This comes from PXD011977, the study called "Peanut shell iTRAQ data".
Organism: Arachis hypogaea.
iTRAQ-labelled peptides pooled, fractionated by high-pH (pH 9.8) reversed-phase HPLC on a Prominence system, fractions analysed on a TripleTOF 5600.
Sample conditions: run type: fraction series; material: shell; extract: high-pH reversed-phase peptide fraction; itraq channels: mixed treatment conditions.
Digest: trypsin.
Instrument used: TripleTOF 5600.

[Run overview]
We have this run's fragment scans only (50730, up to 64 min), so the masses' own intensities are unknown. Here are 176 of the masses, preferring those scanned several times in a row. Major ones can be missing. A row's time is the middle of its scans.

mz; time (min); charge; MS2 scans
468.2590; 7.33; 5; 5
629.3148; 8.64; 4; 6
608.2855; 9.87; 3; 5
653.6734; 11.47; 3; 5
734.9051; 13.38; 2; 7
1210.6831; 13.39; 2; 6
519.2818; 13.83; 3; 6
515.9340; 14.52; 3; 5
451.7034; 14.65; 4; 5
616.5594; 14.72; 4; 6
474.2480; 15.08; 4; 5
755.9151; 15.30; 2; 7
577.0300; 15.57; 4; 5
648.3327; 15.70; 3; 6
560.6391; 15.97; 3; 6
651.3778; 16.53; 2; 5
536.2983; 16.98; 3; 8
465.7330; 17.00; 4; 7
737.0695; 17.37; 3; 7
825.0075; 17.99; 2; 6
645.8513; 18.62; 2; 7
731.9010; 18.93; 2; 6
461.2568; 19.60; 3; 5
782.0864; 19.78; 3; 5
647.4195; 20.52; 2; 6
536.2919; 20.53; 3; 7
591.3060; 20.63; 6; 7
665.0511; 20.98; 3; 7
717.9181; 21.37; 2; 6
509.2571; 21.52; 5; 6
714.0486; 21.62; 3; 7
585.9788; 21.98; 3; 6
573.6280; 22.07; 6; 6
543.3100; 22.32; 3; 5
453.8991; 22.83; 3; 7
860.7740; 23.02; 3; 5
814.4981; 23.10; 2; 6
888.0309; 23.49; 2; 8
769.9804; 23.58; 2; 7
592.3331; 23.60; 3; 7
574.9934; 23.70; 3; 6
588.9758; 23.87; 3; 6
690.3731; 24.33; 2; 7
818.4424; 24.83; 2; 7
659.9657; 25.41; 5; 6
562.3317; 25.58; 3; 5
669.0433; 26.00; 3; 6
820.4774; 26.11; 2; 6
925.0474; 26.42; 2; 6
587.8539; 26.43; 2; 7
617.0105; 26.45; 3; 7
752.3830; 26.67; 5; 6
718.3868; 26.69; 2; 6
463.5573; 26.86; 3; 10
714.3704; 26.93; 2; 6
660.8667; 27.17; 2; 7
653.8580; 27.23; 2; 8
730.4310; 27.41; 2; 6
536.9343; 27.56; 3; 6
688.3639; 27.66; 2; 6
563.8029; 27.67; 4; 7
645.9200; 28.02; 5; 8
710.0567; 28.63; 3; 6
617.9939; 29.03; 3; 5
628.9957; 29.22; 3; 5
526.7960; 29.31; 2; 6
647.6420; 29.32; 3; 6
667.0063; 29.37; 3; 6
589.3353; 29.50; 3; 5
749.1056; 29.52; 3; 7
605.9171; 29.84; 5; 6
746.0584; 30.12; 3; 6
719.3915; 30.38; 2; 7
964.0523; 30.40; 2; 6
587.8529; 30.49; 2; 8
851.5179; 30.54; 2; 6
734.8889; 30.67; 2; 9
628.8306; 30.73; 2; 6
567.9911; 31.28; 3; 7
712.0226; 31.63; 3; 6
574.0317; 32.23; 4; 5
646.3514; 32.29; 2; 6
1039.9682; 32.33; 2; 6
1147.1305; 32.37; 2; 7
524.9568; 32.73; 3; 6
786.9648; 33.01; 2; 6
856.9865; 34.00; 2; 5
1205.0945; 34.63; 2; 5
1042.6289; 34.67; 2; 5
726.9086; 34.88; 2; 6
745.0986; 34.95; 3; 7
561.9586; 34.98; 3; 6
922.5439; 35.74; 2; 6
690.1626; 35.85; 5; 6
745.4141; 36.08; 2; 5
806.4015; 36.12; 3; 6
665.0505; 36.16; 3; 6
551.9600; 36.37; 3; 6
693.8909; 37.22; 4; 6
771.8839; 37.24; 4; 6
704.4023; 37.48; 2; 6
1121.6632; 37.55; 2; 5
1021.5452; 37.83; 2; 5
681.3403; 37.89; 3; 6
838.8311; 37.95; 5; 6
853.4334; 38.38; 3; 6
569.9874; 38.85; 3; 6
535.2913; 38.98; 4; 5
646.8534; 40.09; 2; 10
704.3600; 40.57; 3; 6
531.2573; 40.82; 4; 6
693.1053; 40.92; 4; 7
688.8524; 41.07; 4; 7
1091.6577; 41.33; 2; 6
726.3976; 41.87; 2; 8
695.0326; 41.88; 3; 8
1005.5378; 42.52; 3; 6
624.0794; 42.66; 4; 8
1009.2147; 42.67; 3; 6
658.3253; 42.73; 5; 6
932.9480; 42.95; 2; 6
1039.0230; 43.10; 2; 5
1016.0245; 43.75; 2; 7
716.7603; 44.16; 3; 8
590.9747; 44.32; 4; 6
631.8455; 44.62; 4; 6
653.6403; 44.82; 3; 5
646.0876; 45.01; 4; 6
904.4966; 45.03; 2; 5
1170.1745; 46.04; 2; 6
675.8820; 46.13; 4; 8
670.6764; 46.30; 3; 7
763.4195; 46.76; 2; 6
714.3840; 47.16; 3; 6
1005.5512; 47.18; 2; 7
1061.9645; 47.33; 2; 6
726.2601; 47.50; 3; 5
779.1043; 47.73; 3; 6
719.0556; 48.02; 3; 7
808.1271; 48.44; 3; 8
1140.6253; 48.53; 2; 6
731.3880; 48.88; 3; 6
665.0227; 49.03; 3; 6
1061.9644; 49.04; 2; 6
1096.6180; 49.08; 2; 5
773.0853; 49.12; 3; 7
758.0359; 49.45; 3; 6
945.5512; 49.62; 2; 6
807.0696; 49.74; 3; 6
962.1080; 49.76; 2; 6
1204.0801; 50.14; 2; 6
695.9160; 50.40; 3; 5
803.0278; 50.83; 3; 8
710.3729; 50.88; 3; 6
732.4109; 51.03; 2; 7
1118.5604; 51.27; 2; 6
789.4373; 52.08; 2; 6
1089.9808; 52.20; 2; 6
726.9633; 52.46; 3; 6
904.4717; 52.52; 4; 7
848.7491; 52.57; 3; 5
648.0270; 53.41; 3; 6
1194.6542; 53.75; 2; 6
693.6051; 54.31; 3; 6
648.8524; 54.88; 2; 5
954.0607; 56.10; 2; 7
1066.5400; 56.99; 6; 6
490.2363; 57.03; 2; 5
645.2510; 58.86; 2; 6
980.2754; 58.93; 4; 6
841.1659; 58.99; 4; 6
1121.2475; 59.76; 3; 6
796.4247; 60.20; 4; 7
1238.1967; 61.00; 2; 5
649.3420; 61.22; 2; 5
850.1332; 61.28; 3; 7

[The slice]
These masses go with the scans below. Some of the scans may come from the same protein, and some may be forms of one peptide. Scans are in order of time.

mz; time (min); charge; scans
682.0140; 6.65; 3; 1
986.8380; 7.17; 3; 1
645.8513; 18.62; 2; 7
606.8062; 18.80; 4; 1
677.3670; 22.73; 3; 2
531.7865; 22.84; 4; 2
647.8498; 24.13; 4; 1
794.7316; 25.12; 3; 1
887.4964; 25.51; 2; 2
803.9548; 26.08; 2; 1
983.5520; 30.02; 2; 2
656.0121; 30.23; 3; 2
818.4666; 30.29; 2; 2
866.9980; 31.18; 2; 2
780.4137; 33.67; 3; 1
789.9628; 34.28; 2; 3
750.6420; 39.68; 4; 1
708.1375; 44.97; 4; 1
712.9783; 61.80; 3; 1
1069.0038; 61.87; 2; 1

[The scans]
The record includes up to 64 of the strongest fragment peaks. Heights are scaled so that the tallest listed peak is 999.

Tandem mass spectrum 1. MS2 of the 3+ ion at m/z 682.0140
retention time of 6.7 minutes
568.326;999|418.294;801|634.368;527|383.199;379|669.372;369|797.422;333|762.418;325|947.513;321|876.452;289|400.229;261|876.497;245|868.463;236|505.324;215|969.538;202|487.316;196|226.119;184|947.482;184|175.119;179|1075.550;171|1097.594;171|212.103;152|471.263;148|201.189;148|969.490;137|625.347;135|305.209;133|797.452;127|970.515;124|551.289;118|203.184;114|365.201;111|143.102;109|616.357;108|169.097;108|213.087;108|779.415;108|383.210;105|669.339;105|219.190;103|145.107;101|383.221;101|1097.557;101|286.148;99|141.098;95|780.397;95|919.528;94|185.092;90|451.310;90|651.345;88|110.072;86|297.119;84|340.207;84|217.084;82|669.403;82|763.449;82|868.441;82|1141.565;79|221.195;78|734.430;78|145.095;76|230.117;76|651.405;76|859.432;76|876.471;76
Candidate sequences:
  (itraq8)-LSEQNAQTAQTPAPQR, 99%
Annotation: {"internal PA": 169.10, "y1": 175.12, "internal PQ": 226.12, "y2-NH3": 286.15, "whole tag": 305.21, "y3-NH3": 383.20, "y3": 400.23, "b1": 418.29, "y4": 471.26, "b2-H2O": 487.32, "b2": 505.32, "y5-NH3": 551.29, "y5": 568.33, "b3-H2O": 616.36, "b3": 634.37, "y6-H2O": 651.35, "y6": 669.37, "a4": 734.43, "b4": 762.42, "y7-H2O": 779.42, "y7-NH3": 780.40, "y7": 797.42, "b5-NH3": 859.43, "y8": 868.46, "b5": 876.47, "b6": 947.51, "b7": 1075.55, "y10": 1097.56}

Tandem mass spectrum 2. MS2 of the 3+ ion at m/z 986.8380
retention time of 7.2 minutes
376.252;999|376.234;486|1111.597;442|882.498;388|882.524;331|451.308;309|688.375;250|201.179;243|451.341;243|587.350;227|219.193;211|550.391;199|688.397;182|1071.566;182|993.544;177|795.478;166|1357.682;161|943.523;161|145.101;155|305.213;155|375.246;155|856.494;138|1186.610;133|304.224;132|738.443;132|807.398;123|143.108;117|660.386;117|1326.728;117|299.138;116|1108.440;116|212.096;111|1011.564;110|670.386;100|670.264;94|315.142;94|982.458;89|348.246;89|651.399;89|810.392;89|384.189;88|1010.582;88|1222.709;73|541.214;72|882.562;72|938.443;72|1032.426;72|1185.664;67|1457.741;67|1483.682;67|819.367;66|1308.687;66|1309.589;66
Candidate sequences:
  (itraq8)-APNTPASGANGDGSMSQTQSGSTVK(itraq8), 99%
Annotation: {"whole tag": 305.21, "b1": 376.25, "internal NTPA": 384.19, "y2": 550.39, "b3": 587.35, "b4-H2O": 670.39, "b4": 688.40, "b6": 856.49, "y6": 882.52, "b7": 943.52, "y7-NH3": 993.54, "y7": 1010.58, "b9": 1071.57, "y10": 1326.73, "b12": 1357.68}

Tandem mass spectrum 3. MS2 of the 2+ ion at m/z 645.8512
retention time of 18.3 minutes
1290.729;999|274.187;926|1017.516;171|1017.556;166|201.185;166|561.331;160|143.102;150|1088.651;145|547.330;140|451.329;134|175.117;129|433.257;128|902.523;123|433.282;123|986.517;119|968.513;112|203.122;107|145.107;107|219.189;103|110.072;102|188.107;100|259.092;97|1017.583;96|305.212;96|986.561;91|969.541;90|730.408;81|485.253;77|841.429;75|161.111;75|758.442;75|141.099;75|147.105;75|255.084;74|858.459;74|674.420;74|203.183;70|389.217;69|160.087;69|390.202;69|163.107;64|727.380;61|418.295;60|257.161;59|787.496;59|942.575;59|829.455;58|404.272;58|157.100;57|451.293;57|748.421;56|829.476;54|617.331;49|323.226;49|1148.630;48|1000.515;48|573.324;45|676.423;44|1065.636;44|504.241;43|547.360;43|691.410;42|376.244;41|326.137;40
Candidate sequences:
  (itraq8)-QQLIDDVR, 99%
Annotation: {"y1": 175.12, "y2-NH3": 257.16, "y2": 274.19, "whole tag": 305.21, "y3": 389.22, "y4": 504.24, "b2": 561.33, "y5": 617.33, "b3": 674.42, "y6": 730.41, "b4": 787.50, "y7-NH3": 841.43, "y7": 858.46, "b5": 902.52, "b6-NH3": 1000.52, "b6": 1017.56, "p": 1290.73}

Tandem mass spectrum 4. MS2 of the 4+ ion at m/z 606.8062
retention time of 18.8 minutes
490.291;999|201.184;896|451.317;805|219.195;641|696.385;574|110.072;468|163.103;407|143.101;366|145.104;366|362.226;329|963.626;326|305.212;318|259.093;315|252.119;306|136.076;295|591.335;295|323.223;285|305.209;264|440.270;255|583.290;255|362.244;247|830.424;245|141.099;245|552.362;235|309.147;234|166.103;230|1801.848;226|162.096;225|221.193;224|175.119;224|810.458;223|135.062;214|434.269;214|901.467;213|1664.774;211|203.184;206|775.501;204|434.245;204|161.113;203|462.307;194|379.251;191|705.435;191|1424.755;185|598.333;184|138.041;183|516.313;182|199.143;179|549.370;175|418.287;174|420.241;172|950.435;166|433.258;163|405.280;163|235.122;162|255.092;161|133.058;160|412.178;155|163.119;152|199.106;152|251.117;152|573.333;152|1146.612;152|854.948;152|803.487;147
Candidate sequences: unknown

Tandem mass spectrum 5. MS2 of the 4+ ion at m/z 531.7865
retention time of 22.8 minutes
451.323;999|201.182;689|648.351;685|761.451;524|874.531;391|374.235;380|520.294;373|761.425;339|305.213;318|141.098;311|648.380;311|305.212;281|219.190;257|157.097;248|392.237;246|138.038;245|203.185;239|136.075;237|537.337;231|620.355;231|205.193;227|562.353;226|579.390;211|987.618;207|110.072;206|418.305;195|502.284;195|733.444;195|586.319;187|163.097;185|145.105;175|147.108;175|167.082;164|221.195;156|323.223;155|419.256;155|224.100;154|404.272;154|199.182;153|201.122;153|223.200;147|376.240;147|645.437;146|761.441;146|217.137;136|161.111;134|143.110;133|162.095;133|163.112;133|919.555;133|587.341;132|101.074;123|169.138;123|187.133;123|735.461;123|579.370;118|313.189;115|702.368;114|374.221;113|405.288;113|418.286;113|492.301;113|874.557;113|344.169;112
Candidate sequences: no peptide assigned

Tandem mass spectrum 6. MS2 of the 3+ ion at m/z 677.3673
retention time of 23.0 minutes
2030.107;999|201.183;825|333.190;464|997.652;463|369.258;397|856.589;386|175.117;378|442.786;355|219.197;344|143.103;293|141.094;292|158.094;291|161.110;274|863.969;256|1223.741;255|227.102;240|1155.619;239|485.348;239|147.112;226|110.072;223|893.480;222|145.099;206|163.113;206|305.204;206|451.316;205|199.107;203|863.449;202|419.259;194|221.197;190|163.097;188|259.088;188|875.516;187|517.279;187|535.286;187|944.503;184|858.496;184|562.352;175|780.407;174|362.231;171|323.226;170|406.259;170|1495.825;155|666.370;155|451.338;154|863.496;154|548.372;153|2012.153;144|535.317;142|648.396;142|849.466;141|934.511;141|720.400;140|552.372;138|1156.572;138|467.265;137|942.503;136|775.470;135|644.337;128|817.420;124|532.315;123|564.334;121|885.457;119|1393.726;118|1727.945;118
Candidate sequences:
  (itraq8)-TELARPLQQLQDSAR, 99%
Annotation: {"y1-NH3": 158.09, "y1": 175.12, "y3": 333.19, "b1": 406.26, "b3": 648.40, "y7": 817.42, "b12²⁺": 849.47, "b5-NH3": 858.50, "b5": 875.52, "y10": 1155.62, "y13": 1495.83}

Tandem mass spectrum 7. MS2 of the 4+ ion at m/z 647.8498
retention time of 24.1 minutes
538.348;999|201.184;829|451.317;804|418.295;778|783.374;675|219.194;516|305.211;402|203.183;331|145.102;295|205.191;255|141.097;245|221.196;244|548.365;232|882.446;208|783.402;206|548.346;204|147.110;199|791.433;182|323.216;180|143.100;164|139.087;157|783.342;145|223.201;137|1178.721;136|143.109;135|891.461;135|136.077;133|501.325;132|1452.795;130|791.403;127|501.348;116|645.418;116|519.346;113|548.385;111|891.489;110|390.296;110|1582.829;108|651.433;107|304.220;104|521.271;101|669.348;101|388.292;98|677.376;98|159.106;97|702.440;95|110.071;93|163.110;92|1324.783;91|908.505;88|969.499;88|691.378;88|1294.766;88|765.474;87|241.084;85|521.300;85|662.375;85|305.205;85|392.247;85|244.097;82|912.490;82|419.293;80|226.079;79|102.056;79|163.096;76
Candidate sequences:
  (itraq8)-LTQEDK(itraq8)EEIENLSK(itraq8), 99%
Annotation: {"imm E": 102.06, "whole tag": 305.21, "a1": 390.30, "b1": 418.30, "y1": 451.32, "b2-H2O": 501.33, "b2": 519.35, "y2": 538.35, "y3": 651.43, "internal EDK(itraq8)": 677.38, "y4": 765.47, "b8²⁺": 791.43, "b5": 891.46, "b10²⁺": 912.49, "b11²⁺": 969.50, "b7": 1452.80}

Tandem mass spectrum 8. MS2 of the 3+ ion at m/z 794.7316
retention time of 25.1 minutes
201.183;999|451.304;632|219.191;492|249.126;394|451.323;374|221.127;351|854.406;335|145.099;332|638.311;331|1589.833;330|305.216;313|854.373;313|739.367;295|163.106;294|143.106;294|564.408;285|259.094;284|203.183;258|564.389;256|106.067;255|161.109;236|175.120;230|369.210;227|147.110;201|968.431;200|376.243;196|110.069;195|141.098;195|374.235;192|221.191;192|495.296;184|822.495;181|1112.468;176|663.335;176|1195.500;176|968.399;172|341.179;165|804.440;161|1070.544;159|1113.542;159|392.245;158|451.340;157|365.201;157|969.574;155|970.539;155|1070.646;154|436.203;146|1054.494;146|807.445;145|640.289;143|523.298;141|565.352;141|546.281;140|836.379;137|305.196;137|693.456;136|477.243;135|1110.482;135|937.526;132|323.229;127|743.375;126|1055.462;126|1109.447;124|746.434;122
Candidate sequences:
  (itraq8)-SMDTDNSGTVTFEELK(itraq8), 99%
Annotation: {"whole tag": 305.22, "b1": 392.25, "y1": 451.32, "a2": 495.30, "b2": 523.30, "y2": 564.41, "b3": 638.31, "y3": 693.46, "b4": 739.37, "y4": 822.50, "b5-H2O": 836.38, "b5": 854.37, "b6": 968.43, "y5": 969.57, "b7": 1055.46, "b8": 1112.47, "b9-H2O": 1195.50}

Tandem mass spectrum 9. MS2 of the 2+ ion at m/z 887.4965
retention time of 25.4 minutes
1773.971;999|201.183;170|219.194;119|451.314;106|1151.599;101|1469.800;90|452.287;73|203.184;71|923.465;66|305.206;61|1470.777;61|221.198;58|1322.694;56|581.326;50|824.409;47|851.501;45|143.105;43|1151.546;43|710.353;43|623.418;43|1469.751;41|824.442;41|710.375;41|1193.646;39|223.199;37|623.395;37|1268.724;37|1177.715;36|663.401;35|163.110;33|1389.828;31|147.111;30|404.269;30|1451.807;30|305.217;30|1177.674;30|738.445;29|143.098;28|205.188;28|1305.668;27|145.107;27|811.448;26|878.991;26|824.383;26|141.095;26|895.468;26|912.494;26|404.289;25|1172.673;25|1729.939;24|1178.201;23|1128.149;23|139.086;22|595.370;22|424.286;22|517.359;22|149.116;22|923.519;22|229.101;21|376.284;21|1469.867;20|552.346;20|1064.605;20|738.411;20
Candidate sequences:
  (itraq8)-FEENVLDATK(itraq8), 99%
Annotation: {"a1": 424.29, "y1": 451.31, "b1": 452.29, "b2": 581.33, "y3": 623.40, "b3": 710.38, "y4": 738.41, "b4": 824.41, "y5": 851.50, "p-NH3²⁺": 878.99, "a5": 895.47, "b5": 923.47, "y7": 1064.61, "b7": 1151.60, "y8": 1193.65, "b9-H2O": 1305.67, "y9": 1322.69, "p": 1773.97}

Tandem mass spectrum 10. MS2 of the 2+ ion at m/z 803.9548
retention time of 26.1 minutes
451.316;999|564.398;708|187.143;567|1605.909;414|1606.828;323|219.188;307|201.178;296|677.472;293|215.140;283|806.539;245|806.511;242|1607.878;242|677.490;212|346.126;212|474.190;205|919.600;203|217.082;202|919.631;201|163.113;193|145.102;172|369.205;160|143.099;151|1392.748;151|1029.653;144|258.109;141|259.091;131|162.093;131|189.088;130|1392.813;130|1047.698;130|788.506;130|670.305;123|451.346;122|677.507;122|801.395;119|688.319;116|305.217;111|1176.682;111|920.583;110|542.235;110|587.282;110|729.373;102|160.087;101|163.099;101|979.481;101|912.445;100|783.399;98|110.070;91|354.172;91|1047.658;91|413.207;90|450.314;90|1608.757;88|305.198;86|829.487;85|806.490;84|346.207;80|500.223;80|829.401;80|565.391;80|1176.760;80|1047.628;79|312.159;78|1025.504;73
Candidate sequences:
  TISEEQLELLK(itraq8), 99%
Annotation: {"a2": 187.14, "internal SE-CO": 189.09, "b2": 215.14, "internal SE": 217.08, "internal EQ": 258.11, "internal EE": 259.09, "internal SEE": 346.13, "b4-H2O": 413.21, "y1": 451.32, "b5-H2O": 542.24, "y2": 564.40, "b6-H2O": 670.31, "y3": 677.49, "b6": 688.32, "b7-H2O": 783.40, "y4-H2O": 788.51, "b7": 801.40, "y4": 806.54, "b8-H2O": 912.45, "y5": 919.60, "b9-H2O": 1025.50, "y6-H2O": 1029.65, "y6": 1047.66, "y9": 1392.81}

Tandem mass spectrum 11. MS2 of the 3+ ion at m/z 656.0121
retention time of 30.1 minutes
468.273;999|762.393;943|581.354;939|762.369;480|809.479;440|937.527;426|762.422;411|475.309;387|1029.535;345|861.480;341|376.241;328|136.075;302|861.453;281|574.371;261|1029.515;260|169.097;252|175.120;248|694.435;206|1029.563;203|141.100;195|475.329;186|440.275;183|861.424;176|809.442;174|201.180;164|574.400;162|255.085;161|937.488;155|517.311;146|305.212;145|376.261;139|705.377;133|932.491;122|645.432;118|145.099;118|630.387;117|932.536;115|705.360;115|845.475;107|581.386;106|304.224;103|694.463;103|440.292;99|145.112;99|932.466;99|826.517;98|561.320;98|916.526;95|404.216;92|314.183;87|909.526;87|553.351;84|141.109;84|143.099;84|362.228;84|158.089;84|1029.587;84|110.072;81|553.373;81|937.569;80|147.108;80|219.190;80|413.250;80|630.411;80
Candidate sequences:
  (itraq8)-YILDQPAVGGSMVGVR, 99%
Annotation: {"imm Y": 136.08, "internal PA-CO": 141.10, "internal PA": 169.10, "y1": 175.12, "whole tag": 305.21, "y3-NH3": 314.18, "y4-NH3": 413.25, "a1": 440.28, "b1": 468.27, "a2": 553.37, "y5": 561.32, "b2": 581.35, "b3": 694.44, "y7": 705.38, "y8": 762.39, "b4": 809.48, "y9": 861.45, "y10": 932.49, "b5": 937.53, "y11": 1029.56}

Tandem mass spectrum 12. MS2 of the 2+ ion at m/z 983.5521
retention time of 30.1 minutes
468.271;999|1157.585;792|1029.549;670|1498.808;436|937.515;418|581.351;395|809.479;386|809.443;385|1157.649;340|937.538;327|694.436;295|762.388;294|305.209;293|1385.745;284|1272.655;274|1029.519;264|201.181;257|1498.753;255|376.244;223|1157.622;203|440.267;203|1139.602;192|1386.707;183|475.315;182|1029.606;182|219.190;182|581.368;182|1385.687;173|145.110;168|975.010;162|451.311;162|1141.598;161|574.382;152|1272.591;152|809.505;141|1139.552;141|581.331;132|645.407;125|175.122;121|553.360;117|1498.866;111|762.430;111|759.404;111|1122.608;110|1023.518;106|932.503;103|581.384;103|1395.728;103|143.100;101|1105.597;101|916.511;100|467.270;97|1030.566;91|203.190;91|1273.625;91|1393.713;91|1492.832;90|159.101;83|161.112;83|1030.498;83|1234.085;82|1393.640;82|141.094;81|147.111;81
The same neutral mass as scan 11, at another charge and at about the same time. The peaks in common include scan 11's b2, b3, b4, b5, y1, y8, y10 and y11.
Candidate sequences:
  (itraq8)-YILDQPAVGGSMVGVR, 99%
Annotation: {"y1": 175.12, "b1": 468.27, "a2": 553.36, "b2": 581.37, "b3": 694.44, "y8": 762.39, "b4": 809.48, "y10": 932.50, "b5": 937.54, "p-NH3²⁺": 975.01, "y11": 1029.55, "y12-H2O": 1139.60, "y12": 1157.62, "y13": 1272.66, "y14": 1385.75, "y15": 1498.81}

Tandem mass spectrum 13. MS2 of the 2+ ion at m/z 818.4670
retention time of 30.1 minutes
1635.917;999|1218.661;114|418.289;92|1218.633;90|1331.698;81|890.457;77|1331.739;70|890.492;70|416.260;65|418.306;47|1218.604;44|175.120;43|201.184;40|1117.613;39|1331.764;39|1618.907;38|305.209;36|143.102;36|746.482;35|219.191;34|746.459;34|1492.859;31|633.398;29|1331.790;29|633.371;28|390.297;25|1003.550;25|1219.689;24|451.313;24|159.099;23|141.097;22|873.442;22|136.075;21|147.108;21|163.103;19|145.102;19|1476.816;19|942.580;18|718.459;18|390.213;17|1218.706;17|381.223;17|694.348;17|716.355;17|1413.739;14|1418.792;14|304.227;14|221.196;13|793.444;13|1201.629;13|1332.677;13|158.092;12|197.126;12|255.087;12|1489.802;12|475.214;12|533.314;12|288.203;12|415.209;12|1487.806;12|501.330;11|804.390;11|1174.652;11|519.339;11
Candidate sequences:
  (itraq8)-ITNLPVYDQIR, 99%
Annotation: {"imm Y": 136.08, "y1-NH3": 158.09, "y1": 175.12, "y2": 288.20, "whole tag": 305.21, "a1": 390.30, "y3": 416.26, "b1": 418.29, "internal PVYD": 475.21, "b2-H2O": 501.33, "b2": 519.34, "b3": 633.40, "y5": 694.35, "internal PVYDQI": 716.36, "b4": 746.48, "y7-NH3": 873.44, "y7": 890.46, "b6": 942.58, "y8": 1003.55, "y9": 1117.61, "y10-NH3": 1201.63, "y10": 1218.66, "b9-NH3": 1331.70}

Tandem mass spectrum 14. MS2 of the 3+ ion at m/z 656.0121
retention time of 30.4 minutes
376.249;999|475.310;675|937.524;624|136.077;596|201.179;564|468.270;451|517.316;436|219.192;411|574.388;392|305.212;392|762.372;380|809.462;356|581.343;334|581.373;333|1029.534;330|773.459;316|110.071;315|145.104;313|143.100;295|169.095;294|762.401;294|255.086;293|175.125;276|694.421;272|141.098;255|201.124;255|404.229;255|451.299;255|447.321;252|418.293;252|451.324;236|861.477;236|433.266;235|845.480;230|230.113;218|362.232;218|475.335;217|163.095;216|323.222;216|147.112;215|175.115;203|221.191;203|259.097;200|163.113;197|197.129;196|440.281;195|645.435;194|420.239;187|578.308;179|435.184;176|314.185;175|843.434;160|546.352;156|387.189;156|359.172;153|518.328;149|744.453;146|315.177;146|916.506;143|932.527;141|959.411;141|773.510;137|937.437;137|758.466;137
The same precursor as scan 11 and at about the same time. The peaks in common include that scan's b1, b4, b5, y1 and y8.
Candidate sequences:
  (itraq8)-YILDQPAVGGSMVGVR, 90%
Annotation: {"imm Y": 136.08, "y1": 175.12, "whole tag": 305.21, "y3-NH3": 314.19, "a1": 440.28, "b1": 468.27, "y8": 762.40, "b4": 809.46, "y9-H2O": 843.43, "y9": 861.48, "b5": 937.52, "y11": 1029.53}

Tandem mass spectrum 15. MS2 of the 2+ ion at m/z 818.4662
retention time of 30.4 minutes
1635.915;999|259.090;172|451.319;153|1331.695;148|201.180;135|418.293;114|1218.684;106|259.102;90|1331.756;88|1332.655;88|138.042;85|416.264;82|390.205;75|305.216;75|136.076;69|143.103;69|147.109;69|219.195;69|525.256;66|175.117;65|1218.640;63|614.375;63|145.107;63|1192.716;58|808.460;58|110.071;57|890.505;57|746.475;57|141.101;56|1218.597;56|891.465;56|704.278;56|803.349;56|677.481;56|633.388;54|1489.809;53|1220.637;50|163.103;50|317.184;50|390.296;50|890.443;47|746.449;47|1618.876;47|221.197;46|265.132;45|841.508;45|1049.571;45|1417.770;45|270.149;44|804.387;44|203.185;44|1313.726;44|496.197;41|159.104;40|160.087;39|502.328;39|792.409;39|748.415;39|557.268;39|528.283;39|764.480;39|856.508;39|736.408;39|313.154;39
Same precursor as scan 13 and at about the same time. Recurring here: that scan's b1, b3, b4, y1, y3 and y10.
Candidate sequences:
  (itraq8)-ITNLPVYDQIR, 90%
Annotation: {"imm Y": 136.08, "y1": 175.12, "a1": 390.30, "y3": 416.26, "b1": 418.29, "b3": 633.39, "b4": 746.48, "y10": 1218.64, "b9-NH3": 1331.70}

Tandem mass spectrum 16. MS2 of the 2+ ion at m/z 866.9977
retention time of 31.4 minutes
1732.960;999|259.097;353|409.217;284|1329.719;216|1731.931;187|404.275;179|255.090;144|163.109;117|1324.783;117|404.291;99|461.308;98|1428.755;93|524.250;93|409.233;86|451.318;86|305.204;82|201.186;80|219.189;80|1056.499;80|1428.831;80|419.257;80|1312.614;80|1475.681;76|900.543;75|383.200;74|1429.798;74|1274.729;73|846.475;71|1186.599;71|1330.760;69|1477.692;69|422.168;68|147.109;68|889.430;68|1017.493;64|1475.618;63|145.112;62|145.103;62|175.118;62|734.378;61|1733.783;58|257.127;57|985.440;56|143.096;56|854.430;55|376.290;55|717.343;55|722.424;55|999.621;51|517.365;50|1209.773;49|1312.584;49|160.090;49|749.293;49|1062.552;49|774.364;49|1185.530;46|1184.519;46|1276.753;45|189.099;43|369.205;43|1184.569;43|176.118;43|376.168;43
Candidate sequences:
  (itraq8)-VGPISAAVPIN(deam)SFR, 99%
Annotation: {"y1": 175.12, "a1": 376.29, "b1": 404.28, "y3": 409.22, "b2": 461.31, "y4": 524.25, "y6-NH3": 717.34, "y6": 734.38, "b7": 900.54, "b8": 999.62, "y10": 1062.55, "b10": 1209.77, "b11": 1324.78, "y13": 1329.72}

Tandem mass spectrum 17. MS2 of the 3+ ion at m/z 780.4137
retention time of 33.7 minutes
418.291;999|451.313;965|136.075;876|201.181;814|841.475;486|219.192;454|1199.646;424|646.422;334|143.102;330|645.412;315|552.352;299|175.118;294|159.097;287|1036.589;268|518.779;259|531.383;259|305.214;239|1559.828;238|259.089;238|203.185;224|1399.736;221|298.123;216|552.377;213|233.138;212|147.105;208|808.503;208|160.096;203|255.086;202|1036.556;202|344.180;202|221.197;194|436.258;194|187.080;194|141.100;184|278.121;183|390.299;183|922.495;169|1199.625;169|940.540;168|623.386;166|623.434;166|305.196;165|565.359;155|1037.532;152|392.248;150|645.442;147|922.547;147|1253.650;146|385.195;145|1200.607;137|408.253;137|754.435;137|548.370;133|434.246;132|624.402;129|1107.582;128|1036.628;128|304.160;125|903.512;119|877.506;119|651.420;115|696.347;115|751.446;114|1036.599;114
Candidate sequences:
  (itraq8)-LLNYNNYAEVSMATK(itraq8), 99%
Annotation: {"imm Y": 136.08, "whole tag": 305.21, "a1": 390.30, "b1": 418.29, "y1": 451.31, "b2": 531.38, "b3": 645.41, "y4": 754.44, "b4": 808.50, "y5": 841.48, "b5": 922.55, "y6": 940.54, "b6": 1036.59, "b7": 1199.65, "b8-NH3": 1253.65, "b9": 1399.74}

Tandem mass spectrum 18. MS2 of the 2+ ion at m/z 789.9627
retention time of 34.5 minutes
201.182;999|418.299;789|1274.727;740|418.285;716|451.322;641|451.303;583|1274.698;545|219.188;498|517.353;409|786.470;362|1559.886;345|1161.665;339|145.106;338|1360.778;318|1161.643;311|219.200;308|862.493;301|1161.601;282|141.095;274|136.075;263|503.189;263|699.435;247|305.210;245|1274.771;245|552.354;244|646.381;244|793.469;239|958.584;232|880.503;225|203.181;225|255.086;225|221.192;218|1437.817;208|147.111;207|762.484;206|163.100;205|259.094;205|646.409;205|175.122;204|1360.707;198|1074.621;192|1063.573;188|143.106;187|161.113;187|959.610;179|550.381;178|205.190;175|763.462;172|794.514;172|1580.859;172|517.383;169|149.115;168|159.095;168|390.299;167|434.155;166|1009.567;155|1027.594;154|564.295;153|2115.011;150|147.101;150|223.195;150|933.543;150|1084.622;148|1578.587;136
Candidate sequences:
  (itraq8)-LVEFTFSK(itraq8), 95%
Annotation: {"a1": 390.30, "b1": 418.30, "y1": 451.32, "b3": 646.41, "y4": 786.47, "b4": 793.47, "y5": 933.54, "y7": 1161.64}

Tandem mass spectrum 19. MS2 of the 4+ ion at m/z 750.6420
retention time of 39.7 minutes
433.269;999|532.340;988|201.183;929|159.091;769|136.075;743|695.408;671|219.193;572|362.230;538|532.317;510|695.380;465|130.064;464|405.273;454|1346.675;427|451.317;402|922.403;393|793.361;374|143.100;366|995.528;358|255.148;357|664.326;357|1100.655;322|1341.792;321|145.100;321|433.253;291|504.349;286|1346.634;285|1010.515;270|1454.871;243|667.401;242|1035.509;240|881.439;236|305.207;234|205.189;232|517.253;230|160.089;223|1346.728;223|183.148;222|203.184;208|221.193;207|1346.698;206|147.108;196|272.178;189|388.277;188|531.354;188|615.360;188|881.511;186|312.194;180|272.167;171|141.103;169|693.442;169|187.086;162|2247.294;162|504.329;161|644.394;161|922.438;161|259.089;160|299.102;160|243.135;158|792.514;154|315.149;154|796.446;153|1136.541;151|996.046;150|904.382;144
Candidate sequences:
  (itraq8)-GAVYWEPNK(itraq8)PLTIEEFNMPR, 99%
Annotation: {"imm Y": 136.08, "imm W": 159.09, "internal IE": 243.14, "y2-NH3": 255.15, "y2": 272.17, "b1": 362.23, "a2": 405.27, "b2": 433.27, "a3": 504.35, "y4": 517.25, "b3": 532.34, "y5": 664.33, "a4": 667.40, "b4": 695.41, "y6": 793.36, "y7-H2O": 904.38, "y7": 922.40, "y14²⁺": 995.53, "b6": 1010.52, "y8": 1035.51, "y9": 1136.54, "y11": 1346.68}

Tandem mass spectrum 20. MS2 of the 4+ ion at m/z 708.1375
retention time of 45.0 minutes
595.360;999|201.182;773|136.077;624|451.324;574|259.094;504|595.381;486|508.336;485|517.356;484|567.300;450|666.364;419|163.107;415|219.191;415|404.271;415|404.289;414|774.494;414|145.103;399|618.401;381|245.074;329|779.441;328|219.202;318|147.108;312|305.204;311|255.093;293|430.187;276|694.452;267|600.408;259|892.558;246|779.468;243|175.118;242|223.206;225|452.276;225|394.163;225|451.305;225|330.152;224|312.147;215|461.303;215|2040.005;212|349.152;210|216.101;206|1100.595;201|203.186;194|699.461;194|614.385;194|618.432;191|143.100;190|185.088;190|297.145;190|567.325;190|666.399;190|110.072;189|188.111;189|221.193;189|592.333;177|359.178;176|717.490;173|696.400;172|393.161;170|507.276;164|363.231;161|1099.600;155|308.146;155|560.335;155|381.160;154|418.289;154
Candidate sequences:
  (itraq8)-VITVGNTEVEQSLYGQLVSGK(itraq8), 90%
Annotation: {"imm Y": 136.08, "internal YGQ": 349.15, "y5²⁺": 404.27, "b1": 404.29, "y1": 451.32, "y2": 508.34, "b2": 517.36, "y3": 595.38, "b3-H2O": 600.41, "b3": 618.40, "y4": 694.45, "b4-H2O": 699.46, "b4": 717.49, "b5": 774.49}

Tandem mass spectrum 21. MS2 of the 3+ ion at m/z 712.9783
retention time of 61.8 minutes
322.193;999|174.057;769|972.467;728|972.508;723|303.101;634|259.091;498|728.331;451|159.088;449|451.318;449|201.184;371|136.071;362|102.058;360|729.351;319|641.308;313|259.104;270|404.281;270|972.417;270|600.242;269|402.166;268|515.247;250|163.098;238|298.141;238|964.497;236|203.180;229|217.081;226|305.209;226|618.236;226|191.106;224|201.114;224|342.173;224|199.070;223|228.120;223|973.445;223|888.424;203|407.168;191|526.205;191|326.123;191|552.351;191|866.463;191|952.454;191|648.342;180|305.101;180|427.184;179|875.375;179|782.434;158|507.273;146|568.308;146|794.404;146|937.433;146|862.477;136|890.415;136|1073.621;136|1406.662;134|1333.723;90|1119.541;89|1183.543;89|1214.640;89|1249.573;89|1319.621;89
Candidate sequences:
  (ac)-MEVDTLSAFEPFSFGDFR, 99%
Annotation: {"b1": 174.06, "b2": 303.10, "y2": 322.19, "b3": 402.17, "b5-H2O": 600.24, "b5": 618.24, "y5": 641.31, "y6": 728.33, "y8": 972.47, "y17-H2O²⁺": 973.45, "y11": 1319.62, "y12": 1406.66}

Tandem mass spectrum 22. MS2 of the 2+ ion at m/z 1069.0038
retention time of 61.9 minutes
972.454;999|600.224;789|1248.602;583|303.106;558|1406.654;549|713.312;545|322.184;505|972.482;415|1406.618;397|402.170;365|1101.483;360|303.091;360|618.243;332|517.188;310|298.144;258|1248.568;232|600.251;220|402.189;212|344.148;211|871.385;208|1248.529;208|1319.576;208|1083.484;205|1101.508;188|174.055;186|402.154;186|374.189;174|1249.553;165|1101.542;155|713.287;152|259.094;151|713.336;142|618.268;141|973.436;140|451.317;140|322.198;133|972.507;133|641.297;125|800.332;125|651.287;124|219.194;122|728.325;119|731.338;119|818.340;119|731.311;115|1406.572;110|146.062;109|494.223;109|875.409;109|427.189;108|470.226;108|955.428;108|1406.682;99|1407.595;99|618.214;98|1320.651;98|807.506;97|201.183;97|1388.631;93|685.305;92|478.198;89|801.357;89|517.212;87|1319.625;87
Same neutral mass as scan 21, in a different charge state and at about the same time. The peaks in common include that scan's b3, b5, y2, y5, y6, y8, y11 and y12.
Candidate sequences:
  (ac)-MEVDTLSAFEPFSFGDFR, 99%
Annotation: {"a1": 146.06, "b1": 174.06, "b2": 303.11, "y2": 322.18, "internal EVD": 344.15, "b3": 402.17, "b4": 517.19, "b5-H2O": 600.22, "b5": 618.24, "y5": 641.30, "b6-H2O": 713.31, "y6": 728.33, "b6": 731.34, "b8-H2O": 871.39, "y7": 875.41, "y8-NH3": 955.43, "y8": 972.45, "y17-H2O²⁺": 973.44, "y9-H2O": 1083.48, "y9": 1101.51, "y10": 1248.57, "y11": 1319.63, "y12-H2O": 1388.63, "y12": 1406.65}

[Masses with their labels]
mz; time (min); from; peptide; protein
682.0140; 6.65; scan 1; (itraq8)-LSEQNAQTAQTPAPQR; Histone-lysine N-methyltransferase (A0A444YQF6)
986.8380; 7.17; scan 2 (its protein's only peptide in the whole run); (itraq8)-APNTPASGANGDGSMSQTQSGSTVK(itraq8); Protease 1 (P15636) of Achromobacter lyticus, a contaminant (rests on one peptide)
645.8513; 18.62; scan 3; (itraq8)-QQLIDDVR; 6-phosphogluconate dehydrogenase, decarboxylating (A0A445DAZ1)
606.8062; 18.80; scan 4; no label; -
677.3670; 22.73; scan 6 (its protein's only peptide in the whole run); (itraq8)-TELARPLQQLQDSAR; RNA helicase (A0A445DVI1) (rests on one peptide)
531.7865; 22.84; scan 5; no label; -
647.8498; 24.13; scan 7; (itraq8)-LTQEDK(itraq8)EEIENLSK(itraq8); DNA replication licensing factor MCM2 (A0A445EM19)
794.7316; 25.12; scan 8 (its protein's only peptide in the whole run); (itraq8)-SMDTDNSGTVTFEELK(itraq8); non-specific serine/threonine protein kinase (A0A445D743) (rests on one peptide)
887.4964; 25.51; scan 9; (itraq8)-FEENVLDATK(itraq8); oligopeptidase A (A0A445DQ26)
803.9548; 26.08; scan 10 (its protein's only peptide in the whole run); TISEEQLELLK(itraq8); Alpha-carbonic anhydrase domain-containing protein (A0A445E7P8) (rests on one peptide)
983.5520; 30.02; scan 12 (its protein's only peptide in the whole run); (itraq8)-YILDQPAVGGSMVGVR; NADP-dependent oxidoreductase domain-containing protein (A0A445EAM9) (rests on one peptide)
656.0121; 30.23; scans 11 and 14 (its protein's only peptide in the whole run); (itraq8)-YILDQPAVGGSMVGVR; NADP-dependent oxidoreductase domain-containing protein (A0A445EAM9) (rests on one peptide)
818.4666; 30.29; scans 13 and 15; (itraq8)-ITNLPVYDQIR; DNA replication licensing factor MCM2 (A0A445EM19)
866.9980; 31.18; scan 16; (itraq8)-VGPISAAVPIN(deam)SFR; Histone-lysine N-methyltransferase (A0A444YQF6)
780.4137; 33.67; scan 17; (itraq8)-LLNYNNYAEVSMATK(itraq8); oligopeptidase A (A0A445DQ26)
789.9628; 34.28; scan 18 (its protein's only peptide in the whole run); (itraq8)-LVEFTFSK(itraq8); BED-type domain-containing protein (A0A445BQK7) (rests on one peptide)
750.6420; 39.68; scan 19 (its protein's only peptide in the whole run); (itraq8)-GAVYWEPNK(itraq8)PLTIEEFNMPR; Enoyl reductase (ER) domain-containing protein (A0A445DSZ0) (rests on one peptide)
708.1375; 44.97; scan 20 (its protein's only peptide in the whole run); (itraq8)-VITVGNTEVEQSLYGQLVSGK(itraq8); CBBY-like protein (A0A444ZDM5) (rests on one peptide)
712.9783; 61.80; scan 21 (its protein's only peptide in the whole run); (ac)-MEVDTLSAFEPFSFGDFR; IQ domain-containing protein (A0A445E7C0) (rests on one peptide)
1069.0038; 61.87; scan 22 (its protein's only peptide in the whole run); (ac)-MEVDTLSAFEPFSFGDFR; IQ domain-containing protein (A0A445E7C0) (rests on one peptide)

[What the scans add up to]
- Scans 1 and 16: 2 peptides of Histone-lysine N-methyltransferase (Ahy_B06g083715, A0A444YQF6). These scans cover residues 80-109 of its 697 residues.
- Scans 7, 13 and 15: 2 peptides of DNA replication licensing factor MCM2 (Ahy_A01g001093, A0A445EM19). These scans cover residues 312-322 and 483-496 of its 936 residues.
- Scans 9 and 17: 2 peptides of oligopeptidase A (Ahy_A03g011221, A0A445DQ26). These scans cover residues 171-180 and 318-332 of its 739 residues.